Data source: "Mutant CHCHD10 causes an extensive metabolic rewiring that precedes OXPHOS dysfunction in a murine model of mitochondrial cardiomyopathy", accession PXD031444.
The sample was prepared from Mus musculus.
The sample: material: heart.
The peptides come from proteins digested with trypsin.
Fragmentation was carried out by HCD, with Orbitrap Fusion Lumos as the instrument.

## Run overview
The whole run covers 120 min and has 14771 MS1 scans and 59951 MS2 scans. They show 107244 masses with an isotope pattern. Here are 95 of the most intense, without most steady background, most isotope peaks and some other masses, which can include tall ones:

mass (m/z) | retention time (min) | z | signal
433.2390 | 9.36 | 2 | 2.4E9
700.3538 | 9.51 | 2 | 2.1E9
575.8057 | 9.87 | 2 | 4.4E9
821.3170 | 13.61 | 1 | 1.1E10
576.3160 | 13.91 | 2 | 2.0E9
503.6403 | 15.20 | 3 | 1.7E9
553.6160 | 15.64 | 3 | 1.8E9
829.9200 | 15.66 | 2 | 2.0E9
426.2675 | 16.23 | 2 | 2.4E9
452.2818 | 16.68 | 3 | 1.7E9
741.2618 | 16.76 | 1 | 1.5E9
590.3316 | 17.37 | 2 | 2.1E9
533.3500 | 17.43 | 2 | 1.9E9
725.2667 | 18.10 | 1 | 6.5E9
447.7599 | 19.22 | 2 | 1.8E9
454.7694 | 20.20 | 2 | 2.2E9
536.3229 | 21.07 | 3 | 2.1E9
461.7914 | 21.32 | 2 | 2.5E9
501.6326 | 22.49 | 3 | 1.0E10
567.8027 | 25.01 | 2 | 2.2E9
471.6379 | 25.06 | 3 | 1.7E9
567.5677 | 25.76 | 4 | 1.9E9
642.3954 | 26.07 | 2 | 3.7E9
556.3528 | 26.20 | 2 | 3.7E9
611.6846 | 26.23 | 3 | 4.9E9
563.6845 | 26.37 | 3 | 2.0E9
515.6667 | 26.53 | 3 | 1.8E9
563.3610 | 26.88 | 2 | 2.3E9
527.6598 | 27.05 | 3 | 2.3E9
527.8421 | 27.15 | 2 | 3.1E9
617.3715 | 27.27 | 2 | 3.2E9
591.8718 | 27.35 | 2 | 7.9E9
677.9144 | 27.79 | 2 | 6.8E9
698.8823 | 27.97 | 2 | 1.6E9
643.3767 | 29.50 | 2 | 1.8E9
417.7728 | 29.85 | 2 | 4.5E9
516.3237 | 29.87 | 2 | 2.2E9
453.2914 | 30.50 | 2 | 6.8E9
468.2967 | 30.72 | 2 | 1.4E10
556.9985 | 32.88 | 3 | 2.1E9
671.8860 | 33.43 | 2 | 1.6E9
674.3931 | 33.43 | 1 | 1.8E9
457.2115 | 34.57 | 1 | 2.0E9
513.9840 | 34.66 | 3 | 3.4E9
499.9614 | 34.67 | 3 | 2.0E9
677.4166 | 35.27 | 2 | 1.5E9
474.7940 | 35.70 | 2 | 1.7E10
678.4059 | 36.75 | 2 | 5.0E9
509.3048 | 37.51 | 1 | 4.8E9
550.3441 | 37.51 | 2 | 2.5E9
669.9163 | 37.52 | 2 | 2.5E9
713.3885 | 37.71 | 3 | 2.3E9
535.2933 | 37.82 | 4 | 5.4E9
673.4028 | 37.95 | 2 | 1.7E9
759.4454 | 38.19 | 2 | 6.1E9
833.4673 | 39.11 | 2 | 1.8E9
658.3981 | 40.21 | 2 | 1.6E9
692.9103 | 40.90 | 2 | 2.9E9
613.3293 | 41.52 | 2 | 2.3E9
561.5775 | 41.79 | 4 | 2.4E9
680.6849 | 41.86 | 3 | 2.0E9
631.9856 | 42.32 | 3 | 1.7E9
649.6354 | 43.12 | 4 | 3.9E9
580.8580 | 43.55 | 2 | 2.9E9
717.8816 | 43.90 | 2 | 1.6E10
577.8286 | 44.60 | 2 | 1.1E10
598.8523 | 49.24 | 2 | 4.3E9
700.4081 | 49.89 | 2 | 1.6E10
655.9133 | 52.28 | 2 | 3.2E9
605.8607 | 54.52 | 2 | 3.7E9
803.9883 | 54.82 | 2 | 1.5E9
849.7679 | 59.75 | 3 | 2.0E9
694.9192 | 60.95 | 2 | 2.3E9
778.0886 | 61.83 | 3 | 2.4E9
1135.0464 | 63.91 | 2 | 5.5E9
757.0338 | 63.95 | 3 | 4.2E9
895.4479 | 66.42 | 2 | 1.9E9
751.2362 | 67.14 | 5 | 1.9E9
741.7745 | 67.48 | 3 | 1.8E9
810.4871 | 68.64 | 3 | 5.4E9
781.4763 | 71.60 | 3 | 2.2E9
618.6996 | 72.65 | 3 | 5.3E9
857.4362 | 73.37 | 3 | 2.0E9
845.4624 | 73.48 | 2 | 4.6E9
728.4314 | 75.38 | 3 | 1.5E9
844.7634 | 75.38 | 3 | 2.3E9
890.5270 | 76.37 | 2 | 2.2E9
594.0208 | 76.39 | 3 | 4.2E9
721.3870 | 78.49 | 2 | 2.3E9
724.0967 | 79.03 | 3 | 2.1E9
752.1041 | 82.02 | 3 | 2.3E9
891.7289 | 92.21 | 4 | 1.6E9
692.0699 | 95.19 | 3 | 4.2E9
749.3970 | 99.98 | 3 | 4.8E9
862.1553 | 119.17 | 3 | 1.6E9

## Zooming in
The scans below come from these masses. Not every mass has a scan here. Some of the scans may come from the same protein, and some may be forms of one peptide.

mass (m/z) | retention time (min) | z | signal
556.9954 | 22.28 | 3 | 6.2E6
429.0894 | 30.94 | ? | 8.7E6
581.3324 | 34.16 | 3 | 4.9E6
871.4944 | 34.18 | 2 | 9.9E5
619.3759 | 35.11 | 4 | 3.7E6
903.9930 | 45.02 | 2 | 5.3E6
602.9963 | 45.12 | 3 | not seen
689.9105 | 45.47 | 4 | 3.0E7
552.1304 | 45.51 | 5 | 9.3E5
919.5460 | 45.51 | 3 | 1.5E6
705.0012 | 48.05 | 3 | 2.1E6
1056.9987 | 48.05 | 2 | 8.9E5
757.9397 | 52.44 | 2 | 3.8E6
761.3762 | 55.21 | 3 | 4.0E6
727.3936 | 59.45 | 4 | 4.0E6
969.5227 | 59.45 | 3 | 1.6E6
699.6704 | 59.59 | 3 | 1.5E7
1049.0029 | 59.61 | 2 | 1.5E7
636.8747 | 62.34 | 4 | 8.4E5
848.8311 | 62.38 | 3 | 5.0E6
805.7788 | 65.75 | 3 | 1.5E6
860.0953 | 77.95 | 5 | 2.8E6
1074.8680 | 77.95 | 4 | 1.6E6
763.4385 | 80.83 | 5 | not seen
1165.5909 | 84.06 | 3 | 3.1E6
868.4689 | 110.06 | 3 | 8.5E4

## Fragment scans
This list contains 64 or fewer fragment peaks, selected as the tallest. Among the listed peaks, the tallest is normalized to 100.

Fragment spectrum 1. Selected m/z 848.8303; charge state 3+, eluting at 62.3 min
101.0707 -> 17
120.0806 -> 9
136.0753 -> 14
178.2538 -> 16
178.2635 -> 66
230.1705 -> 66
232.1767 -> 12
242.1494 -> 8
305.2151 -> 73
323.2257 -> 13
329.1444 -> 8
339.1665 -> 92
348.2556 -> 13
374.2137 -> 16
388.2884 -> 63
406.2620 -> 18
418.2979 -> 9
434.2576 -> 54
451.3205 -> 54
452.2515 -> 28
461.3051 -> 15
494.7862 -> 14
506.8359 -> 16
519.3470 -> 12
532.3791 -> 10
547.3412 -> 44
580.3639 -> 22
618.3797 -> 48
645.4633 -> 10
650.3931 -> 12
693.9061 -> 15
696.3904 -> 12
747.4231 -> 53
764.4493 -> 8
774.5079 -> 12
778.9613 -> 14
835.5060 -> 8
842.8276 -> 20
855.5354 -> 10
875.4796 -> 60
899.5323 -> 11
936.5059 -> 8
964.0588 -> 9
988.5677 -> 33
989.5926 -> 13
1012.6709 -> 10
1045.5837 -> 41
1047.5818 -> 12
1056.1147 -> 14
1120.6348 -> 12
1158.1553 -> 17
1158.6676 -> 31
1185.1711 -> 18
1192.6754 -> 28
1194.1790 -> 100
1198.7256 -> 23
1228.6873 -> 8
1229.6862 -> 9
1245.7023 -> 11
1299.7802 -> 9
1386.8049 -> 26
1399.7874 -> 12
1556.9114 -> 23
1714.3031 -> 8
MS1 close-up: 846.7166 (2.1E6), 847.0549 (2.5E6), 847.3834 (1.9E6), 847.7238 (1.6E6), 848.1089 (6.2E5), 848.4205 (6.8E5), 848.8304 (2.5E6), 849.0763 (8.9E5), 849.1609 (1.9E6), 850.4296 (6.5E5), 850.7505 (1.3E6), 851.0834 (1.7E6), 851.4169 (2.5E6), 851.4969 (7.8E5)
Suggested sequence: [+304.2071]-ELAEQLGLSTGEK[+304.2071]EK[+304.2071] (prob. 99%)
Labelled peaks:
immonium Q 101.07
int. QL 242.15
intact tag 305.22
int. AEQ 329.14
a1 406.26
b1 434.26
y1 451.32
y3 2+ 506.84
a2 519.35
b2 547.34
y2 580.36
b3 618.38
y6 2+ 650.39
y7 2+ 693.91
b4 747.42
y9 2+ 778.96
y10 2+ 835.51
parent-H2O 3+ 842.83
b5 875.48
y11 2+ 899.53
y12 2+ 964.06
b6 988.57
y3 1012.67
b7 1045.58
b14 2+ 1047.58
y14 2+ 1056.11
b8 1158.67
y5 1198.73
b9-NH3 1228.69
b9-NH3 isotope 1229.69
b9 1245.70
y6 1299.78
y7 1386.80
y9 1556.91

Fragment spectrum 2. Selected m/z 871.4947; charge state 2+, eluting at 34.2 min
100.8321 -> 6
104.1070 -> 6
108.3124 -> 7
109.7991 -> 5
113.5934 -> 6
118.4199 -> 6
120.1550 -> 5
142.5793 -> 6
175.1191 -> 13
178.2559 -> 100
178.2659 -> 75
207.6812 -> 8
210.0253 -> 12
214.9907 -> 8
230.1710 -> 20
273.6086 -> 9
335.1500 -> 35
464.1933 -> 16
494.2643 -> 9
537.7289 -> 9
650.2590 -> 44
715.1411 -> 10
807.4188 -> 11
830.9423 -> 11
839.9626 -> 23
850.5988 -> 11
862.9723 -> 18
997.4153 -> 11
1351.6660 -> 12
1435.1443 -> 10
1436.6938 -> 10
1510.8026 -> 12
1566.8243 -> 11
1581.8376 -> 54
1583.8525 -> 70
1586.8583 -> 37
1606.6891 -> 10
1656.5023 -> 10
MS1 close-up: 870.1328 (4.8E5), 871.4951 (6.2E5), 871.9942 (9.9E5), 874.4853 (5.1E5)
Suggested sequence: [+304.2071]-K[+304.2071]LLEGEEC[+57.0215]R (prob. 99%)
Labelled peaks:
y1 175.12
y2 335.15
y3 464.19
y5 650.26
b2 850.60
parent-NH3 2+ 862.97

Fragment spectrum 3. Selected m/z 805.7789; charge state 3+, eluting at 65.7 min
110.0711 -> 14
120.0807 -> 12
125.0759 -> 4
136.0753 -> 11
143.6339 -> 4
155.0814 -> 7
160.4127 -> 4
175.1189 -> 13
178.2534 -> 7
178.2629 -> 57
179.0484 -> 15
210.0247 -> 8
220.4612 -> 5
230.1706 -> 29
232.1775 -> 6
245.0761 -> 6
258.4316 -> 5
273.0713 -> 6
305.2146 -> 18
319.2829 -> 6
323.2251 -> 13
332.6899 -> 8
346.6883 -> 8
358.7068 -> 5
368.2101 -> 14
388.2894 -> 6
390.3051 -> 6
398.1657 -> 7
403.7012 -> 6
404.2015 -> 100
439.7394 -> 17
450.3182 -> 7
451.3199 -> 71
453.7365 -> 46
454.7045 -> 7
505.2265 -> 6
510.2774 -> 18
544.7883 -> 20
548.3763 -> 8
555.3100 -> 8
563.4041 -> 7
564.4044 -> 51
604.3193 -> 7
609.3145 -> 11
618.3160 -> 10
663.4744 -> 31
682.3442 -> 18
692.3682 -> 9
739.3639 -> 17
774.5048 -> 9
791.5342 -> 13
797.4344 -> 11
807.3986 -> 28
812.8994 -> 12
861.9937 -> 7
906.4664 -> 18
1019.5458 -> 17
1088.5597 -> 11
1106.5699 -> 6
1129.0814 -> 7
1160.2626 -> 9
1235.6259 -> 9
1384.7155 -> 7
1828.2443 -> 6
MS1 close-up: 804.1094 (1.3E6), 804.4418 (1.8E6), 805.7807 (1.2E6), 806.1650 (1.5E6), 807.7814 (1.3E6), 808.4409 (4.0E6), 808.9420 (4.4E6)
Suggested sequence: [+304.2071]-YSHDVLSEQNFQVLK[+304.2071] (prob. 99%)
Labelled peaks:
immonium H 110.07
immonium F 120.08
immonium Y 136.08
intact tag 305.21
b3 2+ 346.69
b4 2+ 404.20
y1 451.32
b5 2+ 453.74
b6 2+ 510.28
b7-H2O 2+ 544.79
b2 555.31
y2 564.40
b8-H2O 2+ 609.31
b8 2+ 618.32
y3 663.47
b9 2+ 682.34
b3 692.37
b10 2+ 739.36
y4-NH3 774.50
y4 791.53
b4 807.40
b11 2+ 812.90
b5 906.47
b6 1019.55
b8 1235.63

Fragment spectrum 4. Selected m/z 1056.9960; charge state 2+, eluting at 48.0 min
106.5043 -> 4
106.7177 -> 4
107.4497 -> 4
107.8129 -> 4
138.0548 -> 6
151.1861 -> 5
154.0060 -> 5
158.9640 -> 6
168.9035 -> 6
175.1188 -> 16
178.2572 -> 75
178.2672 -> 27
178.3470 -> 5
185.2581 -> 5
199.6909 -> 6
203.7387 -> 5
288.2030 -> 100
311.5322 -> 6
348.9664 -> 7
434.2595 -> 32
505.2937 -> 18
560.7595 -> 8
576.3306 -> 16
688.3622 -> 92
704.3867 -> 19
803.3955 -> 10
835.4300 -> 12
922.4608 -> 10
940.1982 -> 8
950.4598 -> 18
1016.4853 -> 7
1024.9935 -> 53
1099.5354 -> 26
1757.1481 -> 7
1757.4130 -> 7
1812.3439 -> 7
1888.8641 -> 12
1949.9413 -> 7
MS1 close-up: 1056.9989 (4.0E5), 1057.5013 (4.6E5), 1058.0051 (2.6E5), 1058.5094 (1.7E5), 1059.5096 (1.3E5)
Suggested sequence: [+304.2071]-EAAQMDM[+15.9949]VNDGVEDLR (prob. 99%)
Labelled peaks:
y1 175.12
y2 288.20
b1 434.26
b2 505.29
b3 576.33
y6 688.36
b4 704.39
y7 803.40
b5 835.43
a6 922.46
b6 950.46
parent-CH4SO 2+ 1024.99
y10-CH4SO 1099.54

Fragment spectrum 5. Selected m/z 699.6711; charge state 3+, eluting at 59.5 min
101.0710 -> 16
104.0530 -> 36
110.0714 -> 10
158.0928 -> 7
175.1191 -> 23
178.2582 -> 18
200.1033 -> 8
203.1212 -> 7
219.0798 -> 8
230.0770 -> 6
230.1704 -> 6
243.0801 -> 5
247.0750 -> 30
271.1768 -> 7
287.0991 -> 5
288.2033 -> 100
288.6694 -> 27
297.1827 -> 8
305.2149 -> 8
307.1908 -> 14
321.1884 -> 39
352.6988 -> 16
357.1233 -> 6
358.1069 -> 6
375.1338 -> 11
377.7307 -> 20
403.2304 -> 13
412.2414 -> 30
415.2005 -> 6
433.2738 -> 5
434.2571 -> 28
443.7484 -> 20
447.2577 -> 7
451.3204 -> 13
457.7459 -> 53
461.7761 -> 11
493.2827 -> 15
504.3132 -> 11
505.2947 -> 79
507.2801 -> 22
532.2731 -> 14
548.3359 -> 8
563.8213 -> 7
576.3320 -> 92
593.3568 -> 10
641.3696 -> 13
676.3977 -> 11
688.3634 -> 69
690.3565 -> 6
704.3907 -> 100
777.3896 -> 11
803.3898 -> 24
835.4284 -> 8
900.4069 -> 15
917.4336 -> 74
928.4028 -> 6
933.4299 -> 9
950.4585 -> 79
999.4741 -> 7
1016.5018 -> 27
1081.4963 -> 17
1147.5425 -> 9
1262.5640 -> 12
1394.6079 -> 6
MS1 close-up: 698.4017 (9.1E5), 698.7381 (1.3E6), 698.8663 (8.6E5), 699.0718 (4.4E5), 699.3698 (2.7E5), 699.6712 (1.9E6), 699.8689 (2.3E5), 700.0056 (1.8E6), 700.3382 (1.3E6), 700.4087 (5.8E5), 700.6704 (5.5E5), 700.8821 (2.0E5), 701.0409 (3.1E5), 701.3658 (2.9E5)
Compared with scan 4, the neutral mass is about 15.99 Da lighter. Shared peaks include that scan's b3, b4, b5, b6, y1, y2, y6 and y7.
Suggested sequence: [+304.2071]-EAAQMDMVNDGVEDLR (prob. 99%)
Labelled peaks:
immonium Q 101.07
immonium M 104.05
y1-NH3 158.09
y1 175.12
int. AQ 200.10
int. MD-CO 219.08
int. ND 230.08
int. MD 247.08
y2-NH3 271.18
int. NDG 287.10
y2 288.20
intact tag 305.21
int. QMD 375.13
y3 403.23
b1 434.26
b2 505.29
y4 532.27
a3 548.34
b3 576.33
a4 676.40
y6 688.36
b4 704.39
y7 803.39
b5 835.43
y8-NH3 900.41
y8 917.43
b6-NH3 933.43
b6 950.46
y9-NH3 999.47
y9 1016.50
b7 1081.50
y10 1147.54
y11 1262.56

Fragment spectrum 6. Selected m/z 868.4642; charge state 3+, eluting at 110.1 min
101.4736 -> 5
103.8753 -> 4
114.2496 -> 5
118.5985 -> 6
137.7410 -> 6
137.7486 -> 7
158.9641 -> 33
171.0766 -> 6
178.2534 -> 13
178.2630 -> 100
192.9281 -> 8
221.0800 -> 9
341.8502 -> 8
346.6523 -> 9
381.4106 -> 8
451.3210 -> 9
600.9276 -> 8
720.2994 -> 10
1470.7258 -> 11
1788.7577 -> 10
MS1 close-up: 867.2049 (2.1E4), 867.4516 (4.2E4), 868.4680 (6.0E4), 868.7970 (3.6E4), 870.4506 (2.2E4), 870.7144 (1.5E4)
Suggested sequence: unidentified

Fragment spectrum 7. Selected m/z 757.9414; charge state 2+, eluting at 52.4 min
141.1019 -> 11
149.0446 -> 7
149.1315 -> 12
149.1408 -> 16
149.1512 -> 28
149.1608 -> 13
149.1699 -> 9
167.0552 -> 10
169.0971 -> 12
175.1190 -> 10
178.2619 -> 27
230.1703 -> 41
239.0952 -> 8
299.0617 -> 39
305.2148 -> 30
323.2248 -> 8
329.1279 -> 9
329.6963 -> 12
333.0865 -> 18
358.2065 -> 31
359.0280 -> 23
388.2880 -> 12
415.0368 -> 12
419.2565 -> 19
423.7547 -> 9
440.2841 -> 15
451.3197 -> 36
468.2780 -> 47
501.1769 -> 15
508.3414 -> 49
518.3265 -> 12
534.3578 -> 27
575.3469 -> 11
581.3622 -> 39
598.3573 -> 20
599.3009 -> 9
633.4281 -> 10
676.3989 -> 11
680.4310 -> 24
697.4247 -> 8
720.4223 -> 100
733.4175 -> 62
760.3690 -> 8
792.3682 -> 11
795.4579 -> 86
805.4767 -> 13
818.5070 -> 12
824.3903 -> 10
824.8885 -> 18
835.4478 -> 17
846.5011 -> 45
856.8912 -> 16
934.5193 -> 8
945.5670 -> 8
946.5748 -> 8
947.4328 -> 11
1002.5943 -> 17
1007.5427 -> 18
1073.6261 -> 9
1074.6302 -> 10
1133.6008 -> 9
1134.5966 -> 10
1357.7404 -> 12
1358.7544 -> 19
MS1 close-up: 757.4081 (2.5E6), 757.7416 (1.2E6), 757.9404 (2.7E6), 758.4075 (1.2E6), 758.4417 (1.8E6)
Suggested sequence: [+304.2071]-YLVDPDGK[+304.2071] (prob. 99%)
Labelled peaks:
intact tag 305.21
a1 440.28
y1 451.32
b1 468.28
y2 508.34
b2 581.36
b3 680.43
y4 720.42
b4 795.46
y5 835.45
y6 934.52
b6 1007.54

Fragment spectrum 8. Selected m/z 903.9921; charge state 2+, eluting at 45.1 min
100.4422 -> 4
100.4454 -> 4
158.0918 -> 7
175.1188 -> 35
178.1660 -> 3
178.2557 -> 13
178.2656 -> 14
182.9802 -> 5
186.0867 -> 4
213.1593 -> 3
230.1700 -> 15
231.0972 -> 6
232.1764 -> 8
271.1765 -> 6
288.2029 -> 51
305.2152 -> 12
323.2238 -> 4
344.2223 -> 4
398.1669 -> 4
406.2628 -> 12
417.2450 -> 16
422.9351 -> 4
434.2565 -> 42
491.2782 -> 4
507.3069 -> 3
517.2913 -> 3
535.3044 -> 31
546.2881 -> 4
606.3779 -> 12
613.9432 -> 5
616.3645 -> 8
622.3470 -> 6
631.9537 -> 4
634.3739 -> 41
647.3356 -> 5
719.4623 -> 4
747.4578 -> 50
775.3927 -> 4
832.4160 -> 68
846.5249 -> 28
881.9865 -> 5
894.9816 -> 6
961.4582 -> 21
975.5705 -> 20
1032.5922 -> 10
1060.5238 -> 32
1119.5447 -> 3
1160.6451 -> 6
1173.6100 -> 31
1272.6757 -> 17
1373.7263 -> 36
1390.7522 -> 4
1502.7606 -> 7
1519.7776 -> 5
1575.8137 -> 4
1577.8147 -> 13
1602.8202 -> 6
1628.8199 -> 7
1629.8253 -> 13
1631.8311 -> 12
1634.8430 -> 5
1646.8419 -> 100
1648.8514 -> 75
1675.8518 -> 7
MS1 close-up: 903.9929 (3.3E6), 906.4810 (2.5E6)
Suggested sequence: [+304.2071]-ETVIVEGQTEEIR (prob. 99%)
Labelled peaks:
y1-NH3 158.09
y1 175.12
int. GQ 186.09
int. VI 213.16
int. TE 231.10
y2-NH3 271.18
y2 288.20
intact tag 305.22
a1 406.26
y3 417.25
b1 434.26
a2 507.31
b2-H2O 517.29
b2 535.30
y4 546.29
a3 606.38
b3-H2O 616.36
b3 634.37
y5 647.34
a4 719.46
b4 747.46
y6 775.39
y7 832.42
b5 846.52
parent-H2O 2+ 894.98
y8 961.46
b6 975.57
b7 1032.59
y9 1060.52
b8 1160.65
y10 1173.61
y11 1272.68
y12 1373.73
b11-NH3 1502.76
b11 1519.78

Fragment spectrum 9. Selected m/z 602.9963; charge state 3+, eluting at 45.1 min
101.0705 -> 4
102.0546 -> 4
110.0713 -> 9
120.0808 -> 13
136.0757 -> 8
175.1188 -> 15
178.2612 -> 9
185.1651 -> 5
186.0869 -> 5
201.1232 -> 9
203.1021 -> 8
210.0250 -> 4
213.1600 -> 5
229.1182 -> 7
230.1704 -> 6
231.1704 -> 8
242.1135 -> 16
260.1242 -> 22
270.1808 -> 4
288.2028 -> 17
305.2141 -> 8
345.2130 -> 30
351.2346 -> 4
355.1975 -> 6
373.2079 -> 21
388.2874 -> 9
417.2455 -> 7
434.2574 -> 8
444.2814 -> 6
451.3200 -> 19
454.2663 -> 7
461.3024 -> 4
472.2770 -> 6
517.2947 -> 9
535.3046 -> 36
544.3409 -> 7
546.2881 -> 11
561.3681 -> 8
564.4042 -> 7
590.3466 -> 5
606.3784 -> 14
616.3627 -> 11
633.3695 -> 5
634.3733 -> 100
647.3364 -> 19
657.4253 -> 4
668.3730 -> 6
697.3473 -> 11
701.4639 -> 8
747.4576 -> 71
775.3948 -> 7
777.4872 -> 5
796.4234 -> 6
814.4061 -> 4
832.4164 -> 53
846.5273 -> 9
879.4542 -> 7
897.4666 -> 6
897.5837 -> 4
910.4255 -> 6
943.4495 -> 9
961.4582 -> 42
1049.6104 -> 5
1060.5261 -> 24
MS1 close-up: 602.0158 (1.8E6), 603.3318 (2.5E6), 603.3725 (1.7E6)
The same neutral mass as scan 8, at another charge and at about the same time. Shared peaks include scan 8's y2, y3, y4, y5, y6, y7, y8 and y9.
Suggested sequence: [+304.2071]-ETVIVEGQTEEIR (prob. 99%)
Labelled peaks:
immonium Q 101.07
immonium E 102.05
y1 175.12
int. VI-CO 185.17
int. GQ 186.09
int. TV 201.12
int. VI 213.16
int. VE 229.12
y2 288.20
intact tag 305.21
y3 417.25
b1 434.26
b2-H2O 517.29
b2 535.30
y4 546.29
a3 606.38
b3-H2O 616.36
b3 634.37
y5 647.34
b4 747.46
y6 775.39
y7-H2O 814.41
y7 832.42
b5 846.53
y8-H2O 943.45
y8 961.46
y9 1060.53

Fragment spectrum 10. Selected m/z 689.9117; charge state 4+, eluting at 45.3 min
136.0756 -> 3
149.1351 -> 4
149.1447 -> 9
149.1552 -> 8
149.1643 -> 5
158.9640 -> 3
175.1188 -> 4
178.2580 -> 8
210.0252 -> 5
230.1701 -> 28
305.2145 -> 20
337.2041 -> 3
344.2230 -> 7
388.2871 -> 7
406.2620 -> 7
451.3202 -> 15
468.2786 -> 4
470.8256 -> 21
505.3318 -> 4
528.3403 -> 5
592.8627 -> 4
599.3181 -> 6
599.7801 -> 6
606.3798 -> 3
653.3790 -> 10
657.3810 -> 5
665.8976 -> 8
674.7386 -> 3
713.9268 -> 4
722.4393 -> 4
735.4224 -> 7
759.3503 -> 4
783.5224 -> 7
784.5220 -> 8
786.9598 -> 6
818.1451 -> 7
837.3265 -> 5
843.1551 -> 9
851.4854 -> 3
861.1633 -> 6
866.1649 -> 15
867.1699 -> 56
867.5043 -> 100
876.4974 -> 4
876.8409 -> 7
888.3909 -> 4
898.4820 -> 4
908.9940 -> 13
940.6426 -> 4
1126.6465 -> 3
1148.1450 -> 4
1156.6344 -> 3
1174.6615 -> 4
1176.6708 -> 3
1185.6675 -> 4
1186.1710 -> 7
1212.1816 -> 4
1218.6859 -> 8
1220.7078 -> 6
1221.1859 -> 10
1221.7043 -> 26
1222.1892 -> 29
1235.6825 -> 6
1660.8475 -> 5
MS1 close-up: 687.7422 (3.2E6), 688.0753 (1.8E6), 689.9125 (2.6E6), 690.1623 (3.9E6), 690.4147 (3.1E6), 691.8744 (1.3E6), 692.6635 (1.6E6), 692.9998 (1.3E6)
Suggested sequence: [+304.2071]-TVTEYK[+304.2071]IEEDGK[+304.2071]K[+304.2071] (prob. 99%)
Labelled peaks:
immonium Y 136.08
intact tag 305.21
b1 406.26
y1 451.32
y3 2+ 470.83
b2 505.33
y4 2+ 528.34
y5 2+ 592.86
b3 606.38
y6 2+ 657.38
b6 2+ 665.90
y9 3+ 674.74
y7 2+ 713.93
b7 2+ 722.44
b4 735.42
b8 2+ 786.96
b9 2+ 851.49
b5 898.48
b10 2+ 908.99
y3 940.64
y11 2+ 1126.65

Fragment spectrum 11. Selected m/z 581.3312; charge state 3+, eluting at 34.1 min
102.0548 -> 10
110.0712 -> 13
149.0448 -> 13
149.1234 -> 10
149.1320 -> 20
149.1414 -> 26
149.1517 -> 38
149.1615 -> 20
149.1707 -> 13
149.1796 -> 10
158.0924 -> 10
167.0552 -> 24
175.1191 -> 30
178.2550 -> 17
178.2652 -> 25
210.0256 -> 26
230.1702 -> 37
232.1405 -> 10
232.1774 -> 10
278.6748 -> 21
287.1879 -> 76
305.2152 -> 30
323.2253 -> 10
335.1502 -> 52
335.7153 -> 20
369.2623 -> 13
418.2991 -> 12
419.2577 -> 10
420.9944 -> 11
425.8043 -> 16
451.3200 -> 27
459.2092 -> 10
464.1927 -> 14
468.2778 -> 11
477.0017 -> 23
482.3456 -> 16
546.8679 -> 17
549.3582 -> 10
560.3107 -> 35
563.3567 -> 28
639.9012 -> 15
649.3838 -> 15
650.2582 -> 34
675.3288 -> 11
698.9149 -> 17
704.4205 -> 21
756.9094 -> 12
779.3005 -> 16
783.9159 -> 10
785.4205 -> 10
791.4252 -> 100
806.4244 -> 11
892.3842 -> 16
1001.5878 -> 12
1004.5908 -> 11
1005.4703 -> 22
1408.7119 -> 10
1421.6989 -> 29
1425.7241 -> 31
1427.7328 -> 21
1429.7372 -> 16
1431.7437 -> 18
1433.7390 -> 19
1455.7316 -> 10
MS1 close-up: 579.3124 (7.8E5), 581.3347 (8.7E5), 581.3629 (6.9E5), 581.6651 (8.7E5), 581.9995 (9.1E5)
The same neutral mass as scan 2, at another charge and at about the same time. Shared peaks include that scan's y1, y2, y3 and y5.
Suggested sequence: [+304.2071]-K[+304.2071]LLEGEEC[+57.0215]R (prob. 99%)
Labelled peaks:
immonium E 102.05
y1-NH3 158.09
y1 175.12
intact tag 305.22
y2 335.15
b1 2+ 369.26
b2 2+ 425.80
y3 464.19
b3 2+ 482.35
b4 2+ 546.87
b6 2+ 639.90
y5 650.26
b7 2+ 704.42
y6 779.30
y7 892.38
y8 1005.47

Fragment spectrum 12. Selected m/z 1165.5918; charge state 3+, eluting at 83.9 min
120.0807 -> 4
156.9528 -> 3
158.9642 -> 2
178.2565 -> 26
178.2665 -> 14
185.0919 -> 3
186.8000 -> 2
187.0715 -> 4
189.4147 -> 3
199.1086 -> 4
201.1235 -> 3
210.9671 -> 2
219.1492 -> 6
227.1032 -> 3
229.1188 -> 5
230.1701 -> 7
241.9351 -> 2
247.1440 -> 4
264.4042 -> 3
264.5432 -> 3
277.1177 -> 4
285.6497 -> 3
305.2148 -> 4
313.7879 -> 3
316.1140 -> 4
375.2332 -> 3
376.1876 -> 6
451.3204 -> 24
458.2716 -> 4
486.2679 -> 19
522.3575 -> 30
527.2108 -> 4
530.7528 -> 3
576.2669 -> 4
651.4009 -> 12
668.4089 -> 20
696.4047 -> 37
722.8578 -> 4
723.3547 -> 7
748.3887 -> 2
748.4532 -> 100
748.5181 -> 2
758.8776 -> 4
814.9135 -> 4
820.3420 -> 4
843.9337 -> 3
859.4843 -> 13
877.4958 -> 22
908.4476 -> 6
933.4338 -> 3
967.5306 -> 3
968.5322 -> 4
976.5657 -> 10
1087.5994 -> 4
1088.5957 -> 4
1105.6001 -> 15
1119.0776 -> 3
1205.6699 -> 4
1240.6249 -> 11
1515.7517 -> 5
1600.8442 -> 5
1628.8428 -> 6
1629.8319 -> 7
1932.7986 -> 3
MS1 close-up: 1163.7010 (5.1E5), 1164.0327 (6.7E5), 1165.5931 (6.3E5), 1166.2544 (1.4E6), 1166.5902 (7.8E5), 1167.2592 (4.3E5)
Suggested sequence: not identified

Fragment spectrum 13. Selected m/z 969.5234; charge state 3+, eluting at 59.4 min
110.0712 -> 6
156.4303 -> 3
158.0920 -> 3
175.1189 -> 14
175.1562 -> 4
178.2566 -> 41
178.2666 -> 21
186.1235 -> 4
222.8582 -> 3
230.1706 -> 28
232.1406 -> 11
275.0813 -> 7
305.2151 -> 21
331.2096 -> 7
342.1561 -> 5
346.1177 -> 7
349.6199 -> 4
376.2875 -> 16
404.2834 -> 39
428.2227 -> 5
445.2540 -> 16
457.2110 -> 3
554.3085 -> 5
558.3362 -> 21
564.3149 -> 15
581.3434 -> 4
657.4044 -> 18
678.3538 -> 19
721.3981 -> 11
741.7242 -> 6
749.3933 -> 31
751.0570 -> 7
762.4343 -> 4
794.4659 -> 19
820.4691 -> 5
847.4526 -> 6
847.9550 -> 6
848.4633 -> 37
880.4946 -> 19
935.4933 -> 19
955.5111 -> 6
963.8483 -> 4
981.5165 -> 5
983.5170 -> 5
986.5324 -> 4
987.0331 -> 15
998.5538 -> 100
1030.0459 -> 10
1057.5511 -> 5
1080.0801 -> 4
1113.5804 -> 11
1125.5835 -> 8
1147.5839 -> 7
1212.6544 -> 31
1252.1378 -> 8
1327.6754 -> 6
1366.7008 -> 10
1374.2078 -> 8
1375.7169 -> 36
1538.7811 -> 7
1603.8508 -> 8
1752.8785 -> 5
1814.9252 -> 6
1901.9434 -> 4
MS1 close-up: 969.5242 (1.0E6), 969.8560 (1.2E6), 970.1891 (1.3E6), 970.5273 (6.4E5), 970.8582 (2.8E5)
Suggested sequence: [+304.2071]-VC[+57.0215]NAVSPDK[+304.2071]DVDGFHVINVGR (prob. 99%)
Labelled peaks:
immonium H 110.07
y1-NH3 158.09
y1 175.12
y2 232.14
int. C[+57.0215]N 275.08
intact tag 305.22
y3 331.21
int. GFH 342.16
int. C[+57.0215]NA 346.12
a1 376.29
b1 404.28
y4-NH3 428.22
y4 445.25
y5 558.34
b2 564.31
y6 657.40
b3 678.35
a4 721.40
b4 749.39
int. DK[+304.2071]DV 762.43
y7 794.47
a5 820.47
b10 2+ 847.96
b5 848.46
y13 2+ 880.49
b6 935.49
parent-NH3 3+ 963.85
b13 2+ 983.52
y15 2+ 986.53
y9 998.55
y16 2+ 1030.05
y10 1113.58
b15 2+ 1125.58
b8 1147.58
y11 1212.65
y20 2+ 1252.14
y12 1327.68

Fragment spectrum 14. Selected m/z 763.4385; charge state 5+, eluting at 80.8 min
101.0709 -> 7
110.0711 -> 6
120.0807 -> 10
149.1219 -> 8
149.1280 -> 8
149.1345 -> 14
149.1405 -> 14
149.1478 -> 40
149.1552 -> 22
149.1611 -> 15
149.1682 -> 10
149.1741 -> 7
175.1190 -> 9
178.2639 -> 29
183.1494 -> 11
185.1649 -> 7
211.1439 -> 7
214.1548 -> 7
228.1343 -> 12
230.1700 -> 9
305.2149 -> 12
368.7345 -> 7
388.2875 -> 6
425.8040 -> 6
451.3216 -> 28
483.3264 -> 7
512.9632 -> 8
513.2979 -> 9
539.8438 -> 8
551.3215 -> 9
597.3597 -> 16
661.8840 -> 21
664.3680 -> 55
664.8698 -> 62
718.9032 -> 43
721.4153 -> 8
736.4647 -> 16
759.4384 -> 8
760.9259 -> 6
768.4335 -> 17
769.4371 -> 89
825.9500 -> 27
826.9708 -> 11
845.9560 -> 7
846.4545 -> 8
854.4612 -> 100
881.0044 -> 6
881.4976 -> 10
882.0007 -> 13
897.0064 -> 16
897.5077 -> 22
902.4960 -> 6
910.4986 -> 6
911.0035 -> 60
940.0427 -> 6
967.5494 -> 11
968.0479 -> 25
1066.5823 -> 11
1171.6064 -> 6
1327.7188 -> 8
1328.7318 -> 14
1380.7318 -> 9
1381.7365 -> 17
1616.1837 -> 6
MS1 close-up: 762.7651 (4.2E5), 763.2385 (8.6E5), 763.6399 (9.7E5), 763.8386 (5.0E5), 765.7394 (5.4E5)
Suggested sequence: [+304.2071]-K[+304.2071]LNNDENVDGLLVQLPLPEHIDERK[+304.2071] isolated at M+2 (prob. 95%)
Labelled peaks:
immonium Q 101.07
immonium H 110.07
int. LP-CO 183.15
int. LP 211.14
int. LN 228.13
intact tag 305.21
y3 2+ 368.73
b2 2+ 425.80
y1 451.32
y10 3+ 513.30
b4 2+ 539.84
y6 2+ 551.32
b5 2+ 597.36
b6 2+ 661.88
y8 2+ 664.37
y8 2+ isotope 664.87
b7 2+ 718.90
y3 736.46
y17 3+ 759.44
y10-NH3 2+ 760.93
b8 2+ 768.43
y10 2+ 769.44
b9 2+ 825.95
b10-NH3 2+ 845.96
b10-NH3 2+ isotope 846.45
b10 2+ 854.46
y12-H2O 2+ 881.00
y12-NH3 2+ 881.50
y12-NH3 2+ isotope 882.00
b11-NH3 2+ 902.50
b11 2+ 911.00
b12 2+ 967.55
b12 2+ isotope 968.05
y8 1327.72
y8 isotope 1328.73

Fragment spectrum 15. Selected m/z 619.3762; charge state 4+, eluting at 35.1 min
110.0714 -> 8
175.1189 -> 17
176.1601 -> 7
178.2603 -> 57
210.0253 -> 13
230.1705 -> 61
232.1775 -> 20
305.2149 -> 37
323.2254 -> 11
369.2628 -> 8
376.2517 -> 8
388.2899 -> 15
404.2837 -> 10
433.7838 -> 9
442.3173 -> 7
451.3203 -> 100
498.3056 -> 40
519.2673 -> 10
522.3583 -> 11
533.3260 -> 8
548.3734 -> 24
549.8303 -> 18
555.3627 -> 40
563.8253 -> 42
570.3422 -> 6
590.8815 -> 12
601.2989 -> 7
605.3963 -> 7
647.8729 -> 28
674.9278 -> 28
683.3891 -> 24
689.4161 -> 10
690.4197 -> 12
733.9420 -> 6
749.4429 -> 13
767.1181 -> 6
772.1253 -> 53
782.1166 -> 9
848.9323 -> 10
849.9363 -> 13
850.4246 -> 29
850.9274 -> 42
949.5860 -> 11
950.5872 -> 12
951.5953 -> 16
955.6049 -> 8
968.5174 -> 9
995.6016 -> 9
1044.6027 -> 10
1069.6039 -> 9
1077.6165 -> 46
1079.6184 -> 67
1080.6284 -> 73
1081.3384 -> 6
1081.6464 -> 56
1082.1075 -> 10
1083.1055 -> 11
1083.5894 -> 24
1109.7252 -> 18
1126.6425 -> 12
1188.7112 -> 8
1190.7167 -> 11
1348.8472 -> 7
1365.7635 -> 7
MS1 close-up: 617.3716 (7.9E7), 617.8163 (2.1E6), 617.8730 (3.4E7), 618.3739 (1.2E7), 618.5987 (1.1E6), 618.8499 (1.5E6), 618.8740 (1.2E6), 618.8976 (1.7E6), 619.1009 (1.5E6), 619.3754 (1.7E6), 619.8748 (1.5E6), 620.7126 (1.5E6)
Suggested sequence: [+304.2071]-K[+304.2071]EEMPAAPEK[+304.2071]K[+304.2071] (prob. 99%)
Labelled peaks:
intact tag 305.21
b1 2+ 369.26
b2 2+ 433.78
y2 2+ 442.32
y1 451.32
b3 2+ 498.31
y4 2+ 555.36
b4 2+ 563.83
y5 2+ 590.88
b6 2+ 647.87
y7 2+ 674.93
b7 2+ 683.39
b3 995.60
y4 1109.73
b4 1126.64
y7 1348.85
b7 1365.76

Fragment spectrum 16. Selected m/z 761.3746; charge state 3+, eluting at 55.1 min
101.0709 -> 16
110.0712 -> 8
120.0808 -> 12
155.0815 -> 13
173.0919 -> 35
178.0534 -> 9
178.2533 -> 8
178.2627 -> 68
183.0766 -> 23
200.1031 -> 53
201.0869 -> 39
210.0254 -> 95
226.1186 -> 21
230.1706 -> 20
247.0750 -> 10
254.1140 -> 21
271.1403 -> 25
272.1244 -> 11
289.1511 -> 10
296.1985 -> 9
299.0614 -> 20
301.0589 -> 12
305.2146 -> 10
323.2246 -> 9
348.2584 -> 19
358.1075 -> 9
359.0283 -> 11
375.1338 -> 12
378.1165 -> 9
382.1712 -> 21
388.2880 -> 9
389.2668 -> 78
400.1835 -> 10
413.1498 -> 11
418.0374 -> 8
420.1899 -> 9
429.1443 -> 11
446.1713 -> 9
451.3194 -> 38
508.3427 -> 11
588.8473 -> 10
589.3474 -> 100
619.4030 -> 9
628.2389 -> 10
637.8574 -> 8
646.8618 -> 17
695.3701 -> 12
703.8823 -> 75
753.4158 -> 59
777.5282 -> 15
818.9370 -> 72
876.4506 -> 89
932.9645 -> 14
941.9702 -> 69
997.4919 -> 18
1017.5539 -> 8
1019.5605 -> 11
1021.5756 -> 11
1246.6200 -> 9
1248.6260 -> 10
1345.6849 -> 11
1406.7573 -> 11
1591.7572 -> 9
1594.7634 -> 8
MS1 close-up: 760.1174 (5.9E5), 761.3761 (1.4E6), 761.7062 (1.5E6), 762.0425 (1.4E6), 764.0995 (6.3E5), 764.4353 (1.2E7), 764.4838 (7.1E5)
Suggested sequence: EAAQMDMVNDGVEDLRGK[+304.2071] (prob. 99%)
Labelled peaks:
immonium Q 101.07
a2 173.09
b2-H2O 183.08
int. AQ 200.10
b2 201.09
int. MD 247.08
b3-H2O 254.11
int. AAQ 271.14
b3 272.12
intact tag 305.21
int. QMD 375.13
int. MDM 378.12
b4-H2O 382.17
y4 2+ 389.27
b4 400.18
int. AQMD 446.17
y1 451.32
y2 508.34
y8 2+ 589.35
b6-H2O 628.24
y9-H2O 2+ 637.86
y9 2+ 646.86
y10-NH3 2+ 695.37
y10 2+ 703.88
y11 2+ 753.42
y4 777.53
y12 2+ 818.94
y13 2+ 876.45
y14-H2O 2+ 932.96
y14 2+ 941.97
y15-NH3 2+ 997.49
y10 1406.76

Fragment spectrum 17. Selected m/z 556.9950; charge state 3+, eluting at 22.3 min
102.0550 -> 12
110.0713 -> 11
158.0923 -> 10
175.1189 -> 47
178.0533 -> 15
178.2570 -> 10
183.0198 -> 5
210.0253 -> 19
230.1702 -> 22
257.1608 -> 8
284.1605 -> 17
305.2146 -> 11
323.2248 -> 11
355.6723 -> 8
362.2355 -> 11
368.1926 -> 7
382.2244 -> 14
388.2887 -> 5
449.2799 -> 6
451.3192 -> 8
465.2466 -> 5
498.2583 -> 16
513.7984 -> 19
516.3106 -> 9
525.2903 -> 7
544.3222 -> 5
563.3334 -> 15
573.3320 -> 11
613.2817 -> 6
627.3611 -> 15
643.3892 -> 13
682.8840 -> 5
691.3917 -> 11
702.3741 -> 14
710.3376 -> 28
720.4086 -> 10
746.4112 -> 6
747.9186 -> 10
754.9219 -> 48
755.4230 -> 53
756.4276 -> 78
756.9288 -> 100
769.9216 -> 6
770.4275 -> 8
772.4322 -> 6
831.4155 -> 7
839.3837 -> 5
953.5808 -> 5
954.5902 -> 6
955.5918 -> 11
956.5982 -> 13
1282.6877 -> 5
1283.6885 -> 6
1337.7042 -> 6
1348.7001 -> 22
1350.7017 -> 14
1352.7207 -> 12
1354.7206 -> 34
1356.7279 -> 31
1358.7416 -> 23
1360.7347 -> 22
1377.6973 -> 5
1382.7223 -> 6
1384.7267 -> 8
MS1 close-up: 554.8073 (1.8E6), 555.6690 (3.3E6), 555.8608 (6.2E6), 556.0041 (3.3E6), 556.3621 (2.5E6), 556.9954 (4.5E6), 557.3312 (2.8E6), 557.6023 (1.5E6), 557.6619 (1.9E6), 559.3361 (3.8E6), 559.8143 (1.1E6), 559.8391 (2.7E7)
Suggested sequence: [+304.2071]-C[+57.0215]K[+304.2071]EVQQIR (prob. 99%)
Labelled peaks:
immonium E 102.06
y1-NH3 158.09
y1 175.12
intact tag 305.21
b2 2+ 449.28
b1 465.25
b3 2+ 513.80
y4 544.32
b4 2+ 563.33
b5 2+ 627.36
y5 643.39
b6-NH3 2+ 682.88
b6 2+ 691.39
y6 772.43

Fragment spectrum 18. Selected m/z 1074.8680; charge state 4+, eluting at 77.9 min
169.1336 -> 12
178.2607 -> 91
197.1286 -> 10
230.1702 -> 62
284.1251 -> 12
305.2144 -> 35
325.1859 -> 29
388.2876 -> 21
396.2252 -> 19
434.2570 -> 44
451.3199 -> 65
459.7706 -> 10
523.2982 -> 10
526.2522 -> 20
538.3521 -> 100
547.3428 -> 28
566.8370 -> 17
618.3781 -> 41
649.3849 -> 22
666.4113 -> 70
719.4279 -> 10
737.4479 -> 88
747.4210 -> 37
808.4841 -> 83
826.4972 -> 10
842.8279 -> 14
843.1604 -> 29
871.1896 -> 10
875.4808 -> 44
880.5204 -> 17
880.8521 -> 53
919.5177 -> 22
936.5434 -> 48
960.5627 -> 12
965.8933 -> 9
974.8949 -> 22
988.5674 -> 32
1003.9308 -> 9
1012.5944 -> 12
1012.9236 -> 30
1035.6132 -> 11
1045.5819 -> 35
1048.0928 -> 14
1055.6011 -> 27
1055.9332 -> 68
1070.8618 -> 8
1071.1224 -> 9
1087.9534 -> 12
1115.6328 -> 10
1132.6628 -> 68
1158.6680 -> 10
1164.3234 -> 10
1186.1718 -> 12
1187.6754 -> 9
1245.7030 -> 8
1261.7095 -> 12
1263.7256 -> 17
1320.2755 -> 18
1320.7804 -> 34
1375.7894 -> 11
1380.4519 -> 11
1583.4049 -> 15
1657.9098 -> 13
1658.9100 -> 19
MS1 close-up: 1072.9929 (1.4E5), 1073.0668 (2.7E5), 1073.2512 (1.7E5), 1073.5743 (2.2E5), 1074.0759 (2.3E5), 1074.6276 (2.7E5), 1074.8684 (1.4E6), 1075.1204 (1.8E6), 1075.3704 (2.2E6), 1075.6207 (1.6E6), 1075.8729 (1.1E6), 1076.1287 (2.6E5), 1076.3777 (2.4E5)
Relative to scan 1, this peptide measures about 1751.97 Da heavier. The peaks in common include scan 1's b3, b4, b5, b6, b7, b8, b9 and y1.
Suggested sequence: [+304.2071]-ELAEQLGLSTGEK[+304.2071]EK[+304.2071]LPGELEPVQAAQSK[+304.2071] (prob. 99%)
Labelled peaks:
int. PV-CO 169.13
int. PV 197.13
int. PGE 284.13
intact tag 305.21
int. PVQ 325.19
int. PVQA 396.23
b1 434.26
y1 451.32
y6-H2O 2+ 459.77
int. PGELE 526.25
y2 538.35
b2 547.34
y8 2+ 566.84
b3 618.38
y3-NH3 649.38
y3 666.41
a4 719.43
y4 737.45
b4 747.42
y5 808.48
b15 3+ 842.83
b15 3+ isotope 843.16
b5 875.48
b16 3+ 880.52
y6-NH3 919.52
y6 936.54
a6 960.56
b19 3+ 974.89
b6 988.57
b20 3+ 1012.59
b20 3+ isotope 1012.92
y7 1035.61
b7 1045.58
b21 3+ 1055.60
b21 3+ isotope 1055.93
b22 3+ 1087.95
y8-NH3 1115.63
y8 1132.66
b8 1158.67
b9 1245.70
y9 1261.71
b15 2+ 1263.73
b16 2+ 1320.28
b16 2+ isotope 1320.78
y13 1657.91
y13 isotope 1658.91

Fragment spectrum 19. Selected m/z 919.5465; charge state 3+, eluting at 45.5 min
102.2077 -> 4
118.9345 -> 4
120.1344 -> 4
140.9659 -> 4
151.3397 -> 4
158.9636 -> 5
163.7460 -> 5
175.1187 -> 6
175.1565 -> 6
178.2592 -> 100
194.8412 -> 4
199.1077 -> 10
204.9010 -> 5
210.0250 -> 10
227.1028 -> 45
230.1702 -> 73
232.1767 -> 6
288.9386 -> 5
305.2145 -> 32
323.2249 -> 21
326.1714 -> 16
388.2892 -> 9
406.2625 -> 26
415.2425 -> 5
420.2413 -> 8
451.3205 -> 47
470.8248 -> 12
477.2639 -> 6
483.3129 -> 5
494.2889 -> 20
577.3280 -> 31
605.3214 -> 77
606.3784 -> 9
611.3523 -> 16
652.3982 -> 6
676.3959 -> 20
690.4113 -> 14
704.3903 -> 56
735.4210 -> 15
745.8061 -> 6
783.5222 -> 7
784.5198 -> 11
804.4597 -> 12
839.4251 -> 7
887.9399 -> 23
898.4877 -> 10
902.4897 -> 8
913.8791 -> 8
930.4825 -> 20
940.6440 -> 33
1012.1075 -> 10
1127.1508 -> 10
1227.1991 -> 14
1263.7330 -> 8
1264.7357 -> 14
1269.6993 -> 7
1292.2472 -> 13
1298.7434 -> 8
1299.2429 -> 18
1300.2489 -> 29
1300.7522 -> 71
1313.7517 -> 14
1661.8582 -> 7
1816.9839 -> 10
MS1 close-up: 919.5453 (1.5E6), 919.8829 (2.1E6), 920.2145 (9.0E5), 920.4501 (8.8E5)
Same neutral mass as scan 10, at another charge and at about the same time. The peaks in common include scan 10's b1, b3, b4, b5, y1, y3 and y3 2+.
Suggested sequence: [+304.2071]-TVTEYK[+304.2071]IEEDGK[+304.2071]K[+304.2071] (prob. 99%)
Labelled peaks:
intact tag 305.21
b1 406.26
y1 451.32
y3 2+ 470.82
b3 606.38
b4 735.42
b5 898.49
y3 940.64
y6 1313.75
b10 1816.98

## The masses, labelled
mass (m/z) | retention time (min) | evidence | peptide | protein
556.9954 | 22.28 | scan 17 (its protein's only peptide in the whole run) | [+304.2071]-C[+57.0215]K[+304.2071]EVQQIR | Map1lc3a (rests on one peptide)
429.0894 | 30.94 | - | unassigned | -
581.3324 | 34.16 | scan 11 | [+304.2071]-K[+304.2071]LLEGEEC[+57.0215]R | Nefh (or a close relative)
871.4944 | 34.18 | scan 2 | [+304.2071]-K[+304.2071]LLEGEEC[+57.0215]R | Nefh (or a close relative)
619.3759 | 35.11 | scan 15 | [+304.2071]-K[+304.2071]EEMPAAPEK[+304.2071]K[+304.2071] | Nefh
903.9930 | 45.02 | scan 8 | [+304.2071]-ETVIVEGQTEEIR | Nefh
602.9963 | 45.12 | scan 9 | [+304.2071]-ETVIVEGQTEEIR | Nefh
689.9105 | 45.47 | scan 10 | [+304.2071]-TVTEYK[+304.2071]IEEDGK[+304.2071]K[+304.2071] | Eif3g
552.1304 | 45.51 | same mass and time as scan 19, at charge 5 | [+304.2071]-TVTEYK[+304.2071]IEEDGK[+304.2071]K[+304.2071] | Eif3g
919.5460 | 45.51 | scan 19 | [+304.2071]-TVTEYK[+304.2071]IEEDGK[+304.2071]K[+304.2071] | Eif3g
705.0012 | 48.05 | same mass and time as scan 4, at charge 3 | [+304.2071]-EAAQMDM[+15.9949]VNDGVEDLR | Gstp1
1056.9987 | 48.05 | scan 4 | [+304.2071]-EAAQMDM[+15.9949]VNDGVEDLR | Gstp1
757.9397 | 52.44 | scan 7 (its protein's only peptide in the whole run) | [+304.2071]-YLVDPDGK[+304.2071] | Gpx7 (rests on one peptide)
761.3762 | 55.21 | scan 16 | EAAQMDMVNDGVEDLRGK[+304.2071] | Gstp1
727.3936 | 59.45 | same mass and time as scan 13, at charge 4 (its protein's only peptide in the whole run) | [+304.2071]-VC[+57.0215]NAVSPDK[+304.2071]DVDGFHVINVGR | Mthfd2 (rests on one peptide)
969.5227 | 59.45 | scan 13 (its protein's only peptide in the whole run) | [+304.2071]-VC[+57.0215]NAVSPDK[+304.2071]DVDGFHVINVGR | Mthfd2 (rests on one peptide)
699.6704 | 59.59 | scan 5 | [+304.2071]-EAAQMDMVNDGVEDLR | Gstp1
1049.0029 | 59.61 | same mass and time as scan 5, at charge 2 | [+304.2071]-EAAQMDMVNDGVEDLR | Gstp1
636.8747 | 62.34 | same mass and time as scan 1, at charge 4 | [+304.2071]-ELAEQLGLSTGEK[+304.2071]EK[+304.2071] | Eif3g
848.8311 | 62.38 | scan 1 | [+304.2071]-ELAEQLGLSTGEK[+304.2071]EK[+304.2071] | Eif3g
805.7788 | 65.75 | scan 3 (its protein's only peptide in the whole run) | [+304.2071]-YSHDVLSEQNFQVLK[+304.2071] | Zc3hav1 (rests on one peptide)
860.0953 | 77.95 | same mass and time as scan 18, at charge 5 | [+304.2071]-ELAEQLGLSTGEK[+304.2071]EK[+304.2071]LPGELEPVQAAQSK[+304.2071] | Eif3g
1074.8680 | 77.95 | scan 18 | [+304.2071]-ELAEQLGLSTGEK[+304.2071]EK[+304.2071]LPGELEPVQAAQSK[+304.2071] | Eif3g
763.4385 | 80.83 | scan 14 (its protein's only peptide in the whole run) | [+304.2071]-K[+304.2071]LNNDENVDGLLVQLPLPEHIDERK[+304.2071] isolated at M+2 | Mthfd2 (rests on one peptide)
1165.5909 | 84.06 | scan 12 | unassigned | -
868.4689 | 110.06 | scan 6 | unassigned | -

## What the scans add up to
- Scans 1, 10, 18 and 19: 3 peptides of Eukaryotic translation initiation factor 3 subunit G (Eif3g, Q9Z1D1). These scans cover residues 66-78 and 181-209 of its 320 residues.
- Scans 2, 8, 9, 11 and 15: 3 peptides of Neurofilament heavy polypeptide (Nefh, P19246). These scans cover residues 402-410, 451-463 and 1011-1021 of its 1090 residues. 1 of the peptides could also come from a close relative.
- Scans 4, 5 and 16: 2 peptides of Glutathione S-transferase P 1 (Gstp1, P19157). These scans cover residues 86-103 of its 210 residues.
- Scans 13 and 14: 2 peptides of Bifunctional methylenetetrahydrofolate dehydrogenase/cyclohydrolase, mitochondrial (Mthfd2, P18155). These scans cover residues 119-164 of its 350 residues.